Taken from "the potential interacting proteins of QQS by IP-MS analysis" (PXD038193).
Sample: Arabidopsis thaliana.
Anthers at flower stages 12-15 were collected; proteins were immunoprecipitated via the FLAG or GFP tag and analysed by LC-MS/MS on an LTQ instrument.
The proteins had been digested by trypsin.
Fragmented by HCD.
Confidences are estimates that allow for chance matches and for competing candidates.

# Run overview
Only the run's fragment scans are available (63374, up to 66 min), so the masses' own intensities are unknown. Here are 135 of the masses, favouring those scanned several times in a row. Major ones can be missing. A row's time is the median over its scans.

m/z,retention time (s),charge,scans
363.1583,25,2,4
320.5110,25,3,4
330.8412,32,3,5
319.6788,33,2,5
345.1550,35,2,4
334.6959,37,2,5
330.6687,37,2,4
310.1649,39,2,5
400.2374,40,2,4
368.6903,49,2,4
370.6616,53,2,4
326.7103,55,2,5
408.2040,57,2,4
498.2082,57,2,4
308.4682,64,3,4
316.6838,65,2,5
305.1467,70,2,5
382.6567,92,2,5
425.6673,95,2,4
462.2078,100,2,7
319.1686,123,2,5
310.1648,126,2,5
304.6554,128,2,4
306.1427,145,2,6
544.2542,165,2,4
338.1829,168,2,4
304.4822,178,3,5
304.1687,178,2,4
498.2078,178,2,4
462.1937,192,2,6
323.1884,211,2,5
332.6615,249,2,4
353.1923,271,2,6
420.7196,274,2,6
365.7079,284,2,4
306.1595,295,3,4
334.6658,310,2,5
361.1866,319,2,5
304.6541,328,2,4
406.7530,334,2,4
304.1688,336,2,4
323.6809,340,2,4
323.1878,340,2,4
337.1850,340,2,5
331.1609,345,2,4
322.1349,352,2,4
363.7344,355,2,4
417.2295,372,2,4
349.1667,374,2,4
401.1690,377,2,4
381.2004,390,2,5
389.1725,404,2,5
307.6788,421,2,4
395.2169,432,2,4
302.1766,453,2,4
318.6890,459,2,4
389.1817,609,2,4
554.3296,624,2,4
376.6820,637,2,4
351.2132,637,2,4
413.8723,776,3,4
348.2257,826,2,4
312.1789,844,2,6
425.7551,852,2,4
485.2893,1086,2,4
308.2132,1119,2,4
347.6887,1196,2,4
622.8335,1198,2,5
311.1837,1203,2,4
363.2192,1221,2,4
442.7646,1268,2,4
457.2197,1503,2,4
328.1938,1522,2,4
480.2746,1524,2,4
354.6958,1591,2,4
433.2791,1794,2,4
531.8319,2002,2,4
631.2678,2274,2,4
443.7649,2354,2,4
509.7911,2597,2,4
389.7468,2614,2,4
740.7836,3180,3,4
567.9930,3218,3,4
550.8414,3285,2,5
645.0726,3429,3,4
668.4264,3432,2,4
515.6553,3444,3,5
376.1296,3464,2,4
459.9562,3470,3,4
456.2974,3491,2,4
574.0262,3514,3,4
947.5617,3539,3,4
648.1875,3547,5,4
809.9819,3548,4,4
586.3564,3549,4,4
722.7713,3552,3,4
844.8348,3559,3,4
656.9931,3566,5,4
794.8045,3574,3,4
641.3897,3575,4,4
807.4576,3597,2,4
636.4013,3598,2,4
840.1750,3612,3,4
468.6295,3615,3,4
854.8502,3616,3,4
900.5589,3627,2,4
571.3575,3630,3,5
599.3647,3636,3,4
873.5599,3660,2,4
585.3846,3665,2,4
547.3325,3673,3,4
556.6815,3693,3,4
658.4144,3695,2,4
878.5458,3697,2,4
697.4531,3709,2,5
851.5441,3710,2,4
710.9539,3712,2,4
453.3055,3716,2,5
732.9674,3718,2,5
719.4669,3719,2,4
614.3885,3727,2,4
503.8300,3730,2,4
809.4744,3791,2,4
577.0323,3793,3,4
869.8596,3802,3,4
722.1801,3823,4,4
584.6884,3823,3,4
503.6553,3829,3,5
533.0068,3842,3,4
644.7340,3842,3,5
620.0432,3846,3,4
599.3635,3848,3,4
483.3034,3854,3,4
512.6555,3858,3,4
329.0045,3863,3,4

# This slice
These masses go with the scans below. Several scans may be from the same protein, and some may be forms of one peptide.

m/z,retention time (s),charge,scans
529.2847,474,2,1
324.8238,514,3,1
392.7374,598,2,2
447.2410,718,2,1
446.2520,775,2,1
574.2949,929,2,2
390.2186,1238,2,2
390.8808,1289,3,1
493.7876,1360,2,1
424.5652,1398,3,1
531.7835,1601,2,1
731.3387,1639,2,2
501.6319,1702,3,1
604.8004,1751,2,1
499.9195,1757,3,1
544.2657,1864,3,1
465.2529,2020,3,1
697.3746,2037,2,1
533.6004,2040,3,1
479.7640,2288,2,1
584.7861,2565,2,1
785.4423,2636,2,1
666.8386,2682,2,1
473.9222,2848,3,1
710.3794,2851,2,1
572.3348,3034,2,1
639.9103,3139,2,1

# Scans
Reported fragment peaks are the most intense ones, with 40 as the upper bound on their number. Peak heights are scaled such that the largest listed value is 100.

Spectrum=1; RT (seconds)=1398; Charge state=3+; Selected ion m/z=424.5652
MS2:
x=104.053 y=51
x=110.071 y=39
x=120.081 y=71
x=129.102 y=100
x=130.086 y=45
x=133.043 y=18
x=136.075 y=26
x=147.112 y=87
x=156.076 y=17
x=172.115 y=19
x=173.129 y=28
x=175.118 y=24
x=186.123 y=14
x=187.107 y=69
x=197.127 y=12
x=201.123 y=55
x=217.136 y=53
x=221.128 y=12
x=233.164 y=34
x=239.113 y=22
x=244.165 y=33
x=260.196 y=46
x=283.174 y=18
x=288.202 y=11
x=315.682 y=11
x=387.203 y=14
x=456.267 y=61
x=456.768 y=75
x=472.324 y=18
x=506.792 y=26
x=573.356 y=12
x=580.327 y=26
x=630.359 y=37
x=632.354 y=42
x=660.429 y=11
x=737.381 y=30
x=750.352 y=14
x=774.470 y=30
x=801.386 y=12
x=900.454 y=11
Assignments:
147.112	y1
244.165	y2
630.359	y6
315.682	y6++
456.768	y9++
129.102	y1-H2O
130.086	y1-NH3
217.136	a2
283.174	internal-PGK
387.203	internal-PAFA
104.053	Imm-M
120.081	Imm-F
Suggested sequence: MLDPGKPAFAPK
P(correct): 90%

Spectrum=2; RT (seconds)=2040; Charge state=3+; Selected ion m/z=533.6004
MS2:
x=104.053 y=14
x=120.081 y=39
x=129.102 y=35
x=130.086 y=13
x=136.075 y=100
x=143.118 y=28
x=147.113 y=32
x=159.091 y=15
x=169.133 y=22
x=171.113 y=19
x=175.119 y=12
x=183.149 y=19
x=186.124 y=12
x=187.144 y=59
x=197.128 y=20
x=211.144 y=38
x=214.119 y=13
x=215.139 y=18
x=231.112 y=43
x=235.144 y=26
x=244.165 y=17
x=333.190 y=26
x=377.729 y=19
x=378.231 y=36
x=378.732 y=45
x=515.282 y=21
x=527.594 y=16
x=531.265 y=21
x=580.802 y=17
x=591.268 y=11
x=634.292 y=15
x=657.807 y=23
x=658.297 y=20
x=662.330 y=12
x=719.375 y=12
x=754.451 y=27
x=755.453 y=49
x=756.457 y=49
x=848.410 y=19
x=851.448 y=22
Assignments:
147.113	y1
333.190	y2
591.268	y4
719.375	y5
848.410	y6
531.265	y8++
580.802	y9++
662.330	y10++
129.102	y1-H2O
130.086	y1-NH3
634.292	b5-H2O
527.594	p-H2O+++
120.081	Imm-F
136.075	Imm-Y
159.091	Imm-W
Suggested sequence: QFYVNVEKEEWK
P(correct): 99%

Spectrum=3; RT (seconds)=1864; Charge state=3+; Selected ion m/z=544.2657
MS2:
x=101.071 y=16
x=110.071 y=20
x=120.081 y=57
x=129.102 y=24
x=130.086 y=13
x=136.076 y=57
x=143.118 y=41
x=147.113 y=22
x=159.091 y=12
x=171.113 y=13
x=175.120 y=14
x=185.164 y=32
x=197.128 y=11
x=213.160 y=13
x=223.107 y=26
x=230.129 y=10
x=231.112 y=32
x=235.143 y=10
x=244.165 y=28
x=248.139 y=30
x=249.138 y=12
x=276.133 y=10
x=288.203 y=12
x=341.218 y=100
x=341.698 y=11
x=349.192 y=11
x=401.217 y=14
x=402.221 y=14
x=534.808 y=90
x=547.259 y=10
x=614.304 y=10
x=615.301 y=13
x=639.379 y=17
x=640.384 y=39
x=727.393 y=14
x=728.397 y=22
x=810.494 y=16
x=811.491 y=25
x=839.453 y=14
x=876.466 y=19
Assignments: nothing assigned
Suggested sequence: none found

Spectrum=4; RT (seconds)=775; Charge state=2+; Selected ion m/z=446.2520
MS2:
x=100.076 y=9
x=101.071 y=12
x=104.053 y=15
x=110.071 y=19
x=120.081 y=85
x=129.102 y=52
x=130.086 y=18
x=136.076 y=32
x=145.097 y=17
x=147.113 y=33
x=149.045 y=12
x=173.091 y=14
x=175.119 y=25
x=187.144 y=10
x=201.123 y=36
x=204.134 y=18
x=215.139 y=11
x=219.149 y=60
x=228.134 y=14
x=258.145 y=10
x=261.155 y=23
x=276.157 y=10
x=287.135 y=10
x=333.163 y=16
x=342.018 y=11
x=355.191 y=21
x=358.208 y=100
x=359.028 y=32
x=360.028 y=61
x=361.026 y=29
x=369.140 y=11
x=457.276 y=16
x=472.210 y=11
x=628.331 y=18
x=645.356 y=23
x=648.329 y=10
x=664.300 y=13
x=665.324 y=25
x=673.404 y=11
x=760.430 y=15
Assignments:
147.113	y1
276.157	y2
129.102	y1-H2O
130.086	y1-NH3
258.145	y2-H2O
101.071	Imm-Q
120.081	Imm-F
Suggested sequence: FNLQIEK
P(correct): 40%
Close rivals: FVQEQIK [15%]

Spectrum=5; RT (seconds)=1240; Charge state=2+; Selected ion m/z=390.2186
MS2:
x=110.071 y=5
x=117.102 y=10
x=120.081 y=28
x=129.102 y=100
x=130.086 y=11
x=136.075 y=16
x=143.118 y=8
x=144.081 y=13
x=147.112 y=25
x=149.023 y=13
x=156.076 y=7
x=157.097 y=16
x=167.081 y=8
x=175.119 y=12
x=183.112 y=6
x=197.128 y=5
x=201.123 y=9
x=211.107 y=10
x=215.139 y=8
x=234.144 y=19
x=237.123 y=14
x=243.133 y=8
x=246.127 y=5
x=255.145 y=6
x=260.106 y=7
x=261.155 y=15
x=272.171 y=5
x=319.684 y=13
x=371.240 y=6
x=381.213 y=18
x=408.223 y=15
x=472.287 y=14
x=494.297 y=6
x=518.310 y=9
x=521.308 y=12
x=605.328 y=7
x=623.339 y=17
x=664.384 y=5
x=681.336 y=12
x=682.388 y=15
Assignments:
147.112	y1
234.144	y2
381.213	y3
494.297	y4
623.339	y5
157.097	b2
130.086	y1-NH3
605.328	y5-H2O
129.102	a2
215.139	internal-EI-CO
243.133	internal-EI
120.081	Imm-F
Suggested sequence: GVEIFSK
P(correct): 99%

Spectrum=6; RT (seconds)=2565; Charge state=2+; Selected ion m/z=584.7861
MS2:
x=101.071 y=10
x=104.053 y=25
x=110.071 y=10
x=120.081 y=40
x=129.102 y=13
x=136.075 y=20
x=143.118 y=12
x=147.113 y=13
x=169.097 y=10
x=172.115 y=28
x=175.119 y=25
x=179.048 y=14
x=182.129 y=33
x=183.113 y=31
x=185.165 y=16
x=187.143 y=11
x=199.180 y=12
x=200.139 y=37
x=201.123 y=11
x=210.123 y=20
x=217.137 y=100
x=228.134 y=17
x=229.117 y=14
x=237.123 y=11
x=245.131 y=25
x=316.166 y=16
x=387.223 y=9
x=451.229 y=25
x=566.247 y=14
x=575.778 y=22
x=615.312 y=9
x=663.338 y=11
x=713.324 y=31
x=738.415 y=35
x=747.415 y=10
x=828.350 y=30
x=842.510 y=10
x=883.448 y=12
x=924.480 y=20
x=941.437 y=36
Assignments:
175.119	y1
451.229	y3
713.324	y5
828.350	y6
941.437	y7
228.134	b2
210.123	b2-H2O
101.071	a1
200.139	a2
575.778	p-H2O++
120.081	Imm-F
Suggested sequence: QVLDFDFER
P(correct): 99%

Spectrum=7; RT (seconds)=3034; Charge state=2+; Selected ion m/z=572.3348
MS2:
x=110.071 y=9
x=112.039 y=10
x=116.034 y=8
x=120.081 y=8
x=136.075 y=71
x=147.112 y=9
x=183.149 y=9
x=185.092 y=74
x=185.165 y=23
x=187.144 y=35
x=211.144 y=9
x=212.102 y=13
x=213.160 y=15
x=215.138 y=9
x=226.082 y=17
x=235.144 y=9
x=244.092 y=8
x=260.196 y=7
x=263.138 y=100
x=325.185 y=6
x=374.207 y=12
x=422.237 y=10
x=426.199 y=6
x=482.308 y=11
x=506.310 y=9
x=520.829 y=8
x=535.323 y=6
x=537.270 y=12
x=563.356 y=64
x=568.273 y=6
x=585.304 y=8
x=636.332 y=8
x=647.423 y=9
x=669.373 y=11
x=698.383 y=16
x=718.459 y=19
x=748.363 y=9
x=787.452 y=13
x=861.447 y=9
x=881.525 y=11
Assignments: nothing assigned
Suggested sequence: unassigned

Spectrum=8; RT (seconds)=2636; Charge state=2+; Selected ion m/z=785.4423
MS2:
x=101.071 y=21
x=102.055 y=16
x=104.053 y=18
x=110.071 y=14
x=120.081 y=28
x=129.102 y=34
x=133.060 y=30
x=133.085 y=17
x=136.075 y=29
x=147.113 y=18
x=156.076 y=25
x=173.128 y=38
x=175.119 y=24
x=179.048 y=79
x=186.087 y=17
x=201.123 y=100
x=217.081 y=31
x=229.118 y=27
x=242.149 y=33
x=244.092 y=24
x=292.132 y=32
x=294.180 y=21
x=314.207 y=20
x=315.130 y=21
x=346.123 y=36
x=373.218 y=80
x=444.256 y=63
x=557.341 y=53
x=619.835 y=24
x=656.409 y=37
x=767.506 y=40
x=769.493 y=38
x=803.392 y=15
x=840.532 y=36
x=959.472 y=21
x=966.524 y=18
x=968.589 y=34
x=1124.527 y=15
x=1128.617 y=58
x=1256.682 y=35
Assignments:
175.119	y1
373.218	y3
444.256	y4
557.341	y5
656.409	y6
769.493	y7
840.532	y8
968.589	y9
1128.617	y10
1256.682	y11
201.123	b2
314.207	b3
619.835	y11-H2O++
173.128	a2
242.149	internal-IQ
101.071	Imm-Q
Suggested sequence: SLIQC(cam)QALVLAPTR
P(correct): 99%

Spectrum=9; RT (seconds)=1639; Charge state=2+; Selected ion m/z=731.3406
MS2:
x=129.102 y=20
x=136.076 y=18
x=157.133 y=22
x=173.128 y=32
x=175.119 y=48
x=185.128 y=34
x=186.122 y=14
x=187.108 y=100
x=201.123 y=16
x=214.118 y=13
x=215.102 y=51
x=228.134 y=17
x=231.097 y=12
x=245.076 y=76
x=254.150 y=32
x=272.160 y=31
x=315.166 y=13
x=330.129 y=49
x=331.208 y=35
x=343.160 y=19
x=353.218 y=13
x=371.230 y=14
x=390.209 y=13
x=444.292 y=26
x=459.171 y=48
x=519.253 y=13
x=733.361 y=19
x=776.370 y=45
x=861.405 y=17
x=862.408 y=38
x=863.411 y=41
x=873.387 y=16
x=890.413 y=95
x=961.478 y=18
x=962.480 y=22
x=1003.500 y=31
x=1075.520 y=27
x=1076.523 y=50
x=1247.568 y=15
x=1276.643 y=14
Assignments:
175.119	y1
331.208	y3
444.292	y4
776.370	y7
890.413	y8
1003.500	y9
1247.568	y11
215.102	b2
330.129	b3
459.171	b4
873.387	y8-NH3
187.108	a2
228.134	internal-IN
245.076	internal-DE
Suggested sequence: DVDEINGC(cam)DIGVR
P(correct): 90%
Likely also present: LASINVENVETNR (2+, m/z 729.88): b2 185.128, b3 272.160, y3 390.209, y4 519.253, y7 861.405

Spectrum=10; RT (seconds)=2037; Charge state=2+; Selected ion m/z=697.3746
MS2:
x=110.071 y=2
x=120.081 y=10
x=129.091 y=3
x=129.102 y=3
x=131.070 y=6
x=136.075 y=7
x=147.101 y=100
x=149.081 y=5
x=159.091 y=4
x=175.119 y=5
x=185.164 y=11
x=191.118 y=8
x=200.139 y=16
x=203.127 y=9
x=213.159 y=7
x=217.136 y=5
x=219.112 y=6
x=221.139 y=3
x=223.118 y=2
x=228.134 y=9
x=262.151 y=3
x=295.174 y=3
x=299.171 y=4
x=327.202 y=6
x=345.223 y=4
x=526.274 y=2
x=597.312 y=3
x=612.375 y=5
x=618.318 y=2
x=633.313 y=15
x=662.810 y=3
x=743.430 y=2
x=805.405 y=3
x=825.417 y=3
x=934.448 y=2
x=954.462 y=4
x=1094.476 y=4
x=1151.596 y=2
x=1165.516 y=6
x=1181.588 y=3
Assignments:
526.274	y5
597.312	y6
825.417	y8
954.462	y9
1181.588	y11
213.159	b2
327.202	b3
129.102	y1-H2O
185.164	a2
110.071	Imm-H
Suggested sequence: IVNLEDLAAGHNK
P(correct): 90%

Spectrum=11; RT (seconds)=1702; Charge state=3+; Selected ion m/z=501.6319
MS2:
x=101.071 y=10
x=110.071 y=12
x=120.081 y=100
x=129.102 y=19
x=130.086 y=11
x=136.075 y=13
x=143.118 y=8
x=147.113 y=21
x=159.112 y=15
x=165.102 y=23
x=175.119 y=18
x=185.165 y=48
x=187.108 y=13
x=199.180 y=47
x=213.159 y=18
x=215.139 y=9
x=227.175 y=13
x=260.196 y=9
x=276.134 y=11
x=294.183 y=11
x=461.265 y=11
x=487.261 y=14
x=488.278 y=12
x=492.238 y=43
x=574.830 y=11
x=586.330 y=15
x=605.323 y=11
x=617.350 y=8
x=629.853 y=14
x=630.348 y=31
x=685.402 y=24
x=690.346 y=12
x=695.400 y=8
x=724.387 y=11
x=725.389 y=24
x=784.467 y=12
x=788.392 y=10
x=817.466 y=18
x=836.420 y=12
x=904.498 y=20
Assignments:
175.119	y1
165.102	y3++
487.261	y5
586.330	y6
685.402	y7
784.467	y8
461.265	y9++
574.830	y12++
695.400	y14++
227.175	b2
904.498	y9-NH3
629.853	y13-H2O++
630.348	y13-NH3++
199.180	a2
101.071	Imm-Q
110.071	Imm-H
Suggested sequence: ILQAGVHVVVGTPGR
P(correct): 99%

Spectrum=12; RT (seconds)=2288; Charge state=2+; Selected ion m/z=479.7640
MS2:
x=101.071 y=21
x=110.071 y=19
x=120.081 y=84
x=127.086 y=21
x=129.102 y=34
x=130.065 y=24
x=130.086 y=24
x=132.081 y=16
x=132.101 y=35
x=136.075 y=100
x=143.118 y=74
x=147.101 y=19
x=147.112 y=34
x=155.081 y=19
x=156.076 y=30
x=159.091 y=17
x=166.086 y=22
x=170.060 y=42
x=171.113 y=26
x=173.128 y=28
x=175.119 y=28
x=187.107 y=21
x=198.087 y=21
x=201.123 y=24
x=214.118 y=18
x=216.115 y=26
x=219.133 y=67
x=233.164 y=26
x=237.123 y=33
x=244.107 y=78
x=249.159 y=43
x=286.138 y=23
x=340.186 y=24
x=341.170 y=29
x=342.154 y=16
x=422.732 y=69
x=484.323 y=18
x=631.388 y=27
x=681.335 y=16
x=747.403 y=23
Assignments:
132.101	y1
219.133	y2
171.113	b2
286.138	b3
201.123	y2-H2O
143.118	a2
101.071	Imm-Q
Suggested sequence: GIDVQQVSL
P(correct): 95%

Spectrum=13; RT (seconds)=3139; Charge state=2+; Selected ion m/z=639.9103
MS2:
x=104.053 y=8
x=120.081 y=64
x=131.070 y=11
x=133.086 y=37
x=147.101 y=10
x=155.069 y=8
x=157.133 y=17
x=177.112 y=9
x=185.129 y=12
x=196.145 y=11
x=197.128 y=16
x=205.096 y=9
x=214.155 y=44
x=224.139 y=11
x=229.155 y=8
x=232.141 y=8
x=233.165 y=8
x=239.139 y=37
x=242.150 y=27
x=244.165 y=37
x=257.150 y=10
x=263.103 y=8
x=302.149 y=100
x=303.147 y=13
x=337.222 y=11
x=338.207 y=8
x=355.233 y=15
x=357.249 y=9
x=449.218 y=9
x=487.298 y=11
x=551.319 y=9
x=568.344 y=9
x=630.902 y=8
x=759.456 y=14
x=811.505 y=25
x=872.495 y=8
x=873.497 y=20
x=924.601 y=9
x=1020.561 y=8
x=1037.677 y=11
Assignments:
244.165	y2
357.249	y3
811.505	y8
1037.677	y10
242.150	b2
355.233	b3
224.139	b2-H2O
337.222	b3-H2O
338.207	b3-NH3
214.155	a2
630.902	p-H2O++
Suggested sequence: QILIGLANVLPK
P(correct): 90%

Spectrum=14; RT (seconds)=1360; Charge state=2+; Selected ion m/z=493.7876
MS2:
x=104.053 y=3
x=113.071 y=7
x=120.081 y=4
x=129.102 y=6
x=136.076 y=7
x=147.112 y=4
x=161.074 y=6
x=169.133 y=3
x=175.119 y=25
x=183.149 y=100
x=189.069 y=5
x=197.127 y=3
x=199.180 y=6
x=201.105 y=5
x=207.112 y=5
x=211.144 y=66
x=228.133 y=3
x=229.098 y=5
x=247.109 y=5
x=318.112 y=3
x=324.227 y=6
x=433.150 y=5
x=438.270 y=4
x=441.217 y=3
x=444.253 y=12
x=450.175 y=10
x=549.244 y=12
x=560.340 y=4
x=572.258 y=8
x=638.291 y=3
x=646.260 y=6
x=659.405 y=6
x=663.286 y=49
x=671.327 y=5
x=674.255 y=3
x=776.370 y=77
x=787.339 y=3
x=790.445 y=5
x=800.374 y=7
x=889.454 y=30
Assignments:
147.112	y1
560.340	y5
659.405	y6
790.445	y7
444.253	y8++
197.127	b2
129.102	y1-H2O
169.133	a2
104.053	Imm-M
Suggested sequence: VPMVVSVQK
P(correct): 90%

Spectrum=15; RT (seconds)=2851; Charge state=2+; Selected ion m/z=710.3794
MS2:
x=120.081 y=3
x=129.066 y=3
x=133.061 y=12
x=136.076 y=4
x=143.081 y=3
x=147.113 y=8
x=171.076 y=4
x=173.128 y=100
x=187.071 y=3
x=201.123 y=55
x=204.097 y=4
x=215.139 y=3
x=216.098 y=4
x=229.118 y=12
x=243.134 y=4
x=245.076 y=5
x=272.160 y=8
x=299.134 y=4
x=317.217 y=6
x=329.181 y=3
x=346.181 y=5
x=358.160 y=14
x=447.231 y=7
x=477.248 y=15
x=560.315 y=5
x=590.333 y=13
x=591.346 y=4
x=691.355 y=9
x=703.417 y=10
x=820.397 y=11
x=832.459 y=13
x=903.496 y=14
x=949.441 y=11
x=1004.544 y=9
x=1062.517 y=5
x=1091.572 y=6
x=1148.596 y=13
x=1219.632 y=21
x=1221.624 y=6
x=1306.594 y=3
Assignments:
147.113	y1
317.217	y3
477.248	y4
590.333	y5
703.417	y6
832.459	y7
903.496	y8
1004.544	y9
1091.572	y10
1148.596	y11
1219.632	y12
201.123	b2
272.160	b3
329.181	b4
173.128	a2
129.066	internal-AG
215.139	internal-EI-CO
216.098	internal-AGS
243.134	internal-EI
Suggested sequence: SIAGSTAEILC(cam)GLK
P(correct): 99%
Likely also present: IDELEEMLTGNR (2+, m/z 710.35): b2 229.118, y3 346.181, b3 358.160, y4 447.231, y5 560.315, y6 691.355, y7 820.397, y8 949.441, y9 1062.517, y11 1306.594

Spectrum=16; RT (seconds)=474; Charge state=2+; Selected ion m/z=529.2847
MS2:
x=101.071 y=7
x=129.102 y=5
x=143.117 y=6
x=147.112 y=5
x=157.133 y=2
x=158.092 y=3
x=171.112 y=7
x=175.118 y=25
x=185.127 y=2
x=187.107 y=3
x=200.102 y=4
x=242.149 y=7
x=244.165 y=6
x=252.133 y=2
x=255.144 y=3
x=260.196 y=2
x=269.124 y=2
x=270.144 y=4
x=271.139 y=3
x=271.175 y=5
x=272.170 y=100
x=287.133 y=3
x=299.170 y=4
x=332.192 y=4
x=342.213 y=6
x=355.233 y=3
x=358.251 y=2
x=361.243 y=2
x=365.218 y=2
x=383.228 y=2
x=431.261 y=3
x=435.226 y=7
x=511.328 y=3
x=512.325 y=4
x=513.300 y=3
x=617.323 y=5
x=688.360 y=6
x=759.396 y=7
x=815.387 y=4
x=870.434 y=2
Assignments:
147.112	y1
332.192	y3
431.261	y4
617.323	y6
688.360	y7
759.396	y8
171.112	b2
299.170	b3
129.102	y1-H2O
870.434	y9-NH3
435.226	y9-H2O++
143.117	a2
271.175	a3
200.102	internal-AAG
271.139	internal-AQA
101.071	Imm-Q
Suggested sequence: VAQAAGEVGQK
P(correct): 99%

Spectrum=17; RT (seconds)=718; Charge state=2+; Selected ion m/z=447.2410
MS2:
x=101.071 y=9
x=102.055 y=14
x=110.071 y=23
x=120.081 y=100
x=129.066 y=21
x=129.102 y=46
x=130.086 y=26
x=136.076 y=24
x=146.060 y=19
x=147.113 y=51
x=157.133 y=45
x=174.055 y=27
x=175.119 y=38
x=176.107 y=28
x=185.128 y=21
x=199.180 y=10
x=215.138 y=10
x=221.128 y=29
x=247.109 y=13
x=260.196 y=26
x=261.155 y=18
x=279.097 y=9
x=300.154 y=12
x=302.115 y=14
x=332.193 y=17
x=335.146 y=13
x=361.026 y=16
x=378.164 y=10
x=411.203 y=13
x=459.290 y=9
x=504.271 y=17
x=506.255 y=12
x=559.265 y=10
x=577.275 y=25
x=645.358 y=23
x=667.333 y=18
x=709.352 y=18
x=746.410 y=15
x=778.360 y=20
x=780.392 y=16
Assignments:
147.113	y1
261.155	y2
332.193	y3
709.352	y6
780.392	y7
185.128	b2
300.154	b3
129.102	y1-H2O
130.086	y1-NH3
157.133	a2
378.164	internal-DYV
136.076	Imm-Y
Suggested sequence: LADYVANK
P(correct): 99%

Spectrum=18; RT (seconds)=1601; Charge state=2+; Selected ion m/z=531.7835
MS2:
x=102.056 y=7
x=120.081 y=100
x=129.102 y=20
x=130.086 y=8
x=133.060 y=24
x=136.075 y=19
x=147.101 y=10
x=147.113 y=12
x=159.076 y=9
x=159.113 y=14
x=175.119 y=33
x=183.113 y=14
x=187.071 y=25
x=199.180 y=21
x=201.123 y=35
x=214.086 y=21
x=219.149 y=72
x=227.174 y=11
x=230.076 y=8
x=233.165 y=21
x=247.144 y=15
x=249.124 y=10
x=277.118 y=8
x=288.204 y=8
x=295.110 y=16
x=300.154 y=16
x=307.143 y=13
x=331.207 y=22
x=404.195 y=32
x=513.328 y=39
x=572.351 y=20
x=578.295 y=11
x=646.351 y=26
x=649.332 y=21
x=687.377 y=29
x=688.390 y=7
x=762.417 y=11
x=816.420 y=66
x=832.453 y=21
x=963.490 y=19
Assignments:
175.119	y1
288.204	y2
572.351	y5
687.377	y6
816.420	y7
963.490	y8
247.144	b2
219.149	a2
199.180	internal-LI-CO
227.174	internal-LI
230.076	internal-DN
249.124	internal-FE-CO
277.118	internal-FE
102.056	Imm-E
120.081	Imm-F
Suggested sequence: VFEDNGLIR
P(correct): 99%

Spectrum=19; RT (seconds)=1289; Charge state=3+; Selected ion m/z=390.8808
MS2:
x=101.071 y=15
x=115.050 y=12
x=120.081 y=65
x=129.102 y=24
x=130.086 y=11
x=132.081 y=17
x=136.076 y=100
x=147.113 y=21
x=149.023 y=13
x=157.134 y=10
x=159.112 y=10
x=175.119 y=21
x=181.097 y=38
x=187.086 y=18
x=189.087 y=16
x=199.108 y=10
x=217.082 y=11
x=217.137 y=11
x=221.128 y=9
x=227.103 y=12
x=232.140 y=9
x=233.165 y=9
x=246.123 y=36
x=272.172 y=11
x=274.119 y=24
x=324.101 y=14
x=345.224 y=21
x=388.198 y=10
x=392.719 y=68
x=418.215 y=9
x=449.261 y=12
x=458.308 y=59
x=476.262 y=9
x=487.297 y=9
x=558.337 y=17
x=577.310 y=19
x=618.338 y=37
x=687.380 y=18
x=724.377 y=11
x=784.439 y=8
Assignments:
175.119	y1
272.172	y2
487.297	y4
558.337	y5
687.380	y6
784.439	y7
392.719	y7++
449.261	y8++
274.119	b2
246.123	a2
Suggested sequence: SWLPEASKPR
P(correct): 99%

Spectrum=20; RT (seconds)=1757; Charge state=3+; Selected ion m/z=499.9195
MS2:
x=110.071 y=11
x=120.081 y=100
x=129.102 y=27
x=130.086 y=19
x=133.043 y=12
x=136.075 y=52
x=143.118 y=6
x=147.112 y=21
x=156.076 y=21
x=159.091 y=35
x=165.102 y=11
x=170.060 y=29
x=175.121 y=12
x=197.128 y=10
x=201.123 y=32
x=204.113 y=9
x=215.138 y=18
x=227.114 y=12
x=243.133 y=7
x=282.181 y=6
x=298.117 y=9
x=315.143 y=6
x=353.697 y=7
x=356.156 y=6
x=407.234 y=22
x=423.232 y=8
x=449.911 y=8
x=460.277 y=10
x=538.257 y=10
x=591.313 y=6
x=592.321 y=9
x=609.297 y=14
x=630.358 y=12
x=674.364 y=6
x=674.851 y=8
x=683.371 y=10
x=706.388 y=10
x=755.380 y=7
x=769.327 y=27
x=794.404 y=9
Assignments:
175.121	y1
423.232	y3
538.257	y4
609.297	y5
769.327	y6
630.358	b6
282.181	internal-PAL
120.081	Imm-F
133.043	Imm-C(cam)
136.075	Imm-Y
Suggested sequence: GYKPALVC(cam)ADTFR
P(correct): 90%

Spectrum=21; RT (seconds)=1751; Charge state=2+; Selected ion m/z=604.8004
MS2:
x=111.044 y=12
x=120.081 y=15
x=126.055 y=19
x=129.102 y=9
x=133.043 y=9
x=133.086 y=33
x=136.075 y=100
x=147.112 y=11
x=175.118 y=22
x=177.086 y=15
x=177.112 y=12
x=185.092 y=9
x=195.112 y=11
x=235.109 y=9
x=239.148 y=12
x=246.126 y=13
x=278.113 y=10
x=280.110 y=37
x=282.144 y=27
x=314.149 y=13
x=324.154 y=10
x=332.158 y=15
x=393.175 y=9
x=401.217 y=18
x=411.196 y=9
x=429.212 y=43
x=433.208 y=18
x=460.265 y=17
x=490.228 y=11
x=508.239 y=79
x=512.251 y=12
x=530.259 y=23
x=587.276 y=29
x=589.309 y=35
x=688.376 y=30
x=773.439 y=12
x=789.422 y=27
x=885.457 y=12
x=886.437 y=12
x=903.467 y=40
Assignments:
147.112	y1
773.439	y7
129.102	y1-H2O
133.043	a1
280.110	a2
120.081	Imm-F
Suggested sequence: C(cam)FQGELEVVK
P(correct): 40%

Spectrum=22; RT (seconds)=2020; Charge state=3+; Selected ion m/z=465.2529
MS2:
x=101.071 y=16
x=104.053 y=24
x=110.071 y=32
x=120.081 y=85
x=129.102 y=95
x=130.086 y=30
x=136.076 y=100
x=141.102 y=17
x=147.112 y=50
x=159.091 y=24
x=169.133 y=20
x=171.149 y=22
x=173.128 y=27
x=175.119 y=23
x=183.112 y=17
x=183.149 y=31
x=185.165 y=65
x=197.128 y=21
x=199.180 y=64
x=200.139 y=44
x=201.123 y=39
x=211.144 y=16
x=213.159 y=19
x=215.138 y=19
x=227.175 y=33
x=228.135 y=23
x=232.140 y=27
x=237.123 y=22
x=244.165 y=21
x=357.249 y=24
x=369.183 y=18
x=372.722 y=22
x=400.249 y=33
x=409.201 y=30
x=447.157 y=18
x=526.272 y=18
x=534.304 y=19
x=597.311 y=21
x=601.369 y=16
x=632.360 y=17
Same neutral mass as scan 10, at another charge and at about the same time. Recurring here: scan 10's b2, y5 and y6.
Assignments:
147.112	y1
526.272	y5
597.311	y6
213.159	b2
129.102	y1-H2O
130.086	y1-NH3
185.165	a2
110.071	Imm-H
Suggested sequence: IVNLEDLAAGHNK
P(correct): 90%

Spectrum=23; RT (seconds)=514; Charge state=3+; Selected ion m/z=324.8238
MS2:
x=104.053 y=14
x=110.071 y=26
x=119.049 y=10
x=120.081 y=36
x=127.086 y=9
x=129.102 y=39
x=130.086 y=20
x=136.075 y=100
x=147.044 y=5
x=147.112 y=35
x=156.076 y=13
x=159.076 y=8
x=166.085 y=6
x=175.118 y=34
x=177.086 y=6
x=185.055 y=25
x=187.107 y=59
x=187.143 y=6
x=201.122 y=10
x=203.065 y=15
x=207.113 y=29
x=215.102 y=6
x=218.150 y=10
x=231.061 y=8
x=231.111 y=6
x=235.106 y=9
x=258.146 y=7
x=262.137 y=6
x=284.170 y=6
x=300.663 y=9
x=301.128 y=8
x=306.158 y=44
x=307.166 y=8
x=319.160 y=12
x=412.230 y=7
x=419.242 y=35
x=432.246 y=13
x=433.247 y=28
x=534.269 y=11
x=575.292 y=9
Assignments:
147.112	y1
412.230	y3
575.292	y4
235.106	b2
129.102	y1-H2O
130.086	y1-NH3
258.146	y2-NH3
207.113	a2
110.071	Imm-H
136.075	Imm-Y
Suggested sequence: YAYYHQK
P(correct): 95%

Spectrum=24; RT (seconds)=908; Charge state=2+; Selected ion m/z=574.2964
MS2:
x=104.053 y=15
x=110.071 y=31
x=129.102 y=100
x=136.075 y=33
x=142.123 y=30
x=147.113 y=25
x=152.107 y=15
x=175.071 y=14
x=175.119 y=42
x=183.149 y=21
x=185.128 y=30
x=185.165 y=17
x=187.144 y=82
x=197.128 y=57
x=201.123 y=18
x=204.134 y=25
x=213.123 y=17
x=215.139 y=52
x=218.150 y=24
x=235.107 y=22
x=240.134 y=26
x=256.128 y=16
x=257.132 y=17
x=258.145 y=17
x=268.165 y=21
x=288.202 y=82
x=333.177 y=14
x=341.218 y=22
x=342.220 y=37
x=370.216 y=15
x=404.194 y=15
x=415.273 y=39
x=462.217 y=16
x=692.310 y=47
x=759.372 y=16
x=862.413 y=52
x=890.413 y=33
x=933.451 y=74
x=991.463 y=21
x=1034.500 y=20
Assignments:
147.113	y1
218.150	y2
333.177	y3
462.217	y4
692.310	y6
862.413	y8
933.451	y9
1034.500	y10
215.139	b2
129.102	y1-H2O
201.123	y2-NH3
197.128	b2-H2O
268.165	b3-H2O
187.144	a2
Suggested sequence: LTAGLTEEDAK
P(correct): 99%

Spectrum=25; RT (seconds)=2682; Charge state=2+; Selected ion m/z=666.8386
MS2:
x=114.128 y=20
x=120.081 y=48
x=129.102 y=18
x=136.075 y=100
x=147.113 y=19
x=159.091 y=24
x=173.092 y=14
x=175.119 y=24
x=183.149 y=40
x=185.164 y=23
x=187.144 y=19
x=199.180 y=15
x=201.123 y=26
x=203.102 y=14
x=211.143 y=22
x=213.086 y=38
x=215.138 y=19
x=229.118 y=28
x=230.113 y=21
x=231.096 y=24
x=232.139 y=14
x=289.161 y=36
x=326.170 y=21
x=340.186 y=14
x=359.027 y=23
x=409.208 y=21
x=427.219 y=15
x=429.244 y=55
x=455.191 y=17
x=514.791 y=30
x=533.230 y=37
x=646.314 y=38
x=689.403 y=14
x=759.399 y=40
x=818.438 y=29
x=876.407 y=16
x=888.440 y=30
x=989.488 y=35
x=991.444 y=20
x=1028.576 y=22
Assignments:
175.119	y1
289.161	y2
533.230	y4
646.314	y5
759.399	y6
888.440	y7
989.488	y8
231.096	b2
213.086	b2-H2O
326.170	b3-H2O
427.219	b4-H2O
203.102	a2
Suggested sequence: ETLTELIEDNR
P(correct): 99%

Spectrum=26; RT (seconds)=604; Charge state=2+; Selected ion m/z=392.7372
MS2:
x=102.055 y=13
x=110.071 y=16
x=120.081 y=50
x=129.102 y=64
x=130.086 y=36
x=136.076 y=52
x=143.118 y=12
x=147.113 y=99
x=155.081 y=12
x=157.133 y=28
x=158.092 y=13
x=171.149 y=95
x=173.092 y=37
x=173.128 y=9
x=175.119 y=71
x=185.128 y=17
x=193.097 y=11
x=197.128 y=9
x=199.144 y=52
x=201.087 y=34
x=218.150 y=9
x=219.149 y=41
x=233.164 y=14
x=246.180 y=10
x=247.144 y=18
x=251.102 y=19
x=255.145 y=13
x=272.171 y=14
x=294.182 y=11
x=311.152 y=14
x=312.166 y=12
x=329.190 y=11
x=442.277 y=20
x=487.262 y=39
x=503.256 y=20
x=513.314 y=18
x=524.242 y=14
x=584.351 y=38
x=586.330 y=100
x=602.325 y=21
Compared with scan 11, this peptide measures about 718.41 Da lighter. Recurring here: that scan's y1, y5 and y6.
Assignments:
175.119	y1
329.190	y3
487.262	y5
586.330	y6
199.144	b2
158.092	y1-NH3
312.166	y3-NH3
171.149	a2
Suggested sequence: VVVGTPGR
P(correct): 95%

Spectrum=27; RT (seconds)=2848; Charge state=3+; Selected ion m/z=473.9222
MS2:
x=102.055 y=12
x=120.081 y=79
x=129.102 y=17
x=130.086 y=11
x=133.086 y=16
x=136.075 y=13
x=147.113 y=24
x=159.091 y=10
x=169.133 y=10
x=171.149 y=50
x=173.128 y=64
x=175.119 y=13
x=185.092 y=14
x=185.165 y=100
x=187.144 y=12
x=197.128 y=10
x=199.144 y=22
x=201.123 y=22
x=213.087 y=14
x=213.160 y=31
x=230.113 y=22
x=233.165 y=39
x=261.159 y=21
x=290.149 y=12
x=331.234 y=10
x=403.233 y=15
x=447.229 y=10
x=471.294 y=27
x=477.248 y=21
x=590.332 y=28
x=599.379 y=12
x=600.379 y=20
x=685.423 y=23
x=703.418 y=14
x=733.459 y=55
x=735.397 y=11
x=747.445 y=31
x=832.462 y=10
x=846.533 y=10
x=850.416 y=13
Same neutral mass as scan 15, in a different charge state and at about the same time. Shared peaks include that scan's b2, y1, y4, y5, y6 and y7.
Assignments:
147.113	y1
477.248	y4
590.332	y5
703.418	y6
832.462	y7
201.123	b2
129.102	y1-H2O
130.086	y1-NH3
173.128	a2
102.055	Imm-E
Suggested sequence: SIAGSTAEILC(cam)GLK
P(correct): 90%

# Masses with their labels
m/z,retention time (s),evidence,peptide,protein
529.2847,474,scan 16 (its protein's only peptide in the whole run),VAQAAGEVGQK,BPA1 (rests on one peptide)
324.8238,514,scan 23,YAYYHQK,SRP-54C (or a close relative)
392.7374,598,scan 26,VVVGTPGR,EIF4A1 (or a close relative)
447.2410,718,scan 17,LADYVANK,At5g02050 (Q9LZM6)
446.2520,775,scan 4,FNLQIEK (only a guess),-
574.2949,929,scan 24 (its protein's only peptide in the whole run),LTAGLTEEDAK,ATP6 (rests on one peptide)
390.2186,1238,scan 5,GVEIFSK,MAGL15
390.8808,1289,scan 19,SWLPEASKPR,MAGL15
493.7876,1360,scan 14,VPMVVSVQK,At5g02050 (Q9LZM6)
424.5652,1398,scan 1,MLDPGKPAFAPK,SRP-54C (or a close relative)
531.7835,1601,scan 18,VFEDNGLIR,At3g02770 (or a close relative)
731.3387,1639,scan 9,DVDEINGC(cam)DIGVR,At3g02770 (or a close relative)
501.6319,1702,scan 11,ILQAGVHVVVGTPGR,EIF4A1 (or a close relative)
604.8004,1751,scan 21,C(cam)FQGELEVVK (only a guess),"Ubiquitin C-terminal hydrolases superfamily protein (Q8H148), if the peptide is right"
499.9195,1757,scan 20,GYKPALVC(cam)ADTFR,SRP-54C (or a close relative)
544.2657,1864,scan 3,unassigned,-
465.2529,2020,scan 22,IVNLEDLAAGHNK,SRP-54C (or a close relative)
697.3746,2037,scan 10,IVNLEDLAAGHNK,SRP-54C (or a close relative)
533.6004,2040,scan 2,QFYVNVEKEEWK,EIF4A1
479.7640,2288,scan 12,GIDVQQVSL,EIF4A1 (or a close relative)
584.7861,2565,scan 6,QVLDFDFER,Ubiquitin C-terminal hydrolases superfamily protein (Q8H148)
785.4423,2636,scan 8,SLIQC(cam)QALVLAPTR,EIF4A1
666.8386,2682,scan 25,ETLTELIEDNR,UGT75D1
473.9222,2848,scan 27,SIAGSTAEILC(cam)GLK,FNRL
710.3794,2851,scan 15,SIAGSTAEILC(cam)GLK,FNRL
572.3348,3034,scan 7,unassigned,-
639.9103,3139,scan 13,QILIGLANVLPK,MAGL15

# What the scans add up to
- Scans 1, 10, 20, 22 and 23: 4 peptides of Signal recognition particle subunit SRP54 3 (SRP-54C, P49967). These scans cover residues 59-71, 86-97, 121-127 and 129-141 of its 495 residues. Each could also come from a close relative.
- Scans 2, 8, 11, 12 and 26: 5 peptides of Eukaryotic initiation factor 4A-1 (EIF4A1, P41376). These scans cover residues 104-117, 153-167, 254-265 and 341-349 of its 412 residues. 3 of the peptides could also come from a close relative.
- Scans 5, 13 and 19: 3 peptides of Alpha/beta-Hydrolases superfamily protein (MAGL15, A0A1P8B9I4). These scans cover residues 97-113 and 237-248 of its 383 residues.
- Scans 9 and 18: 2 peptides of Putative 4-hydroxy-4-methyl-2-oxoglutarate aldolase 1 (At3g02770, Q9M8R9). These scans cover residues 47-55 and 104-116 of its 166 residues. Each could also come from a close relative.
- Scans 14 and 17: 2 peptides of At5g02050 (At5g02050, Q9LZM6). These scans cover residues 165-173 and 242-249 of its 267 residues.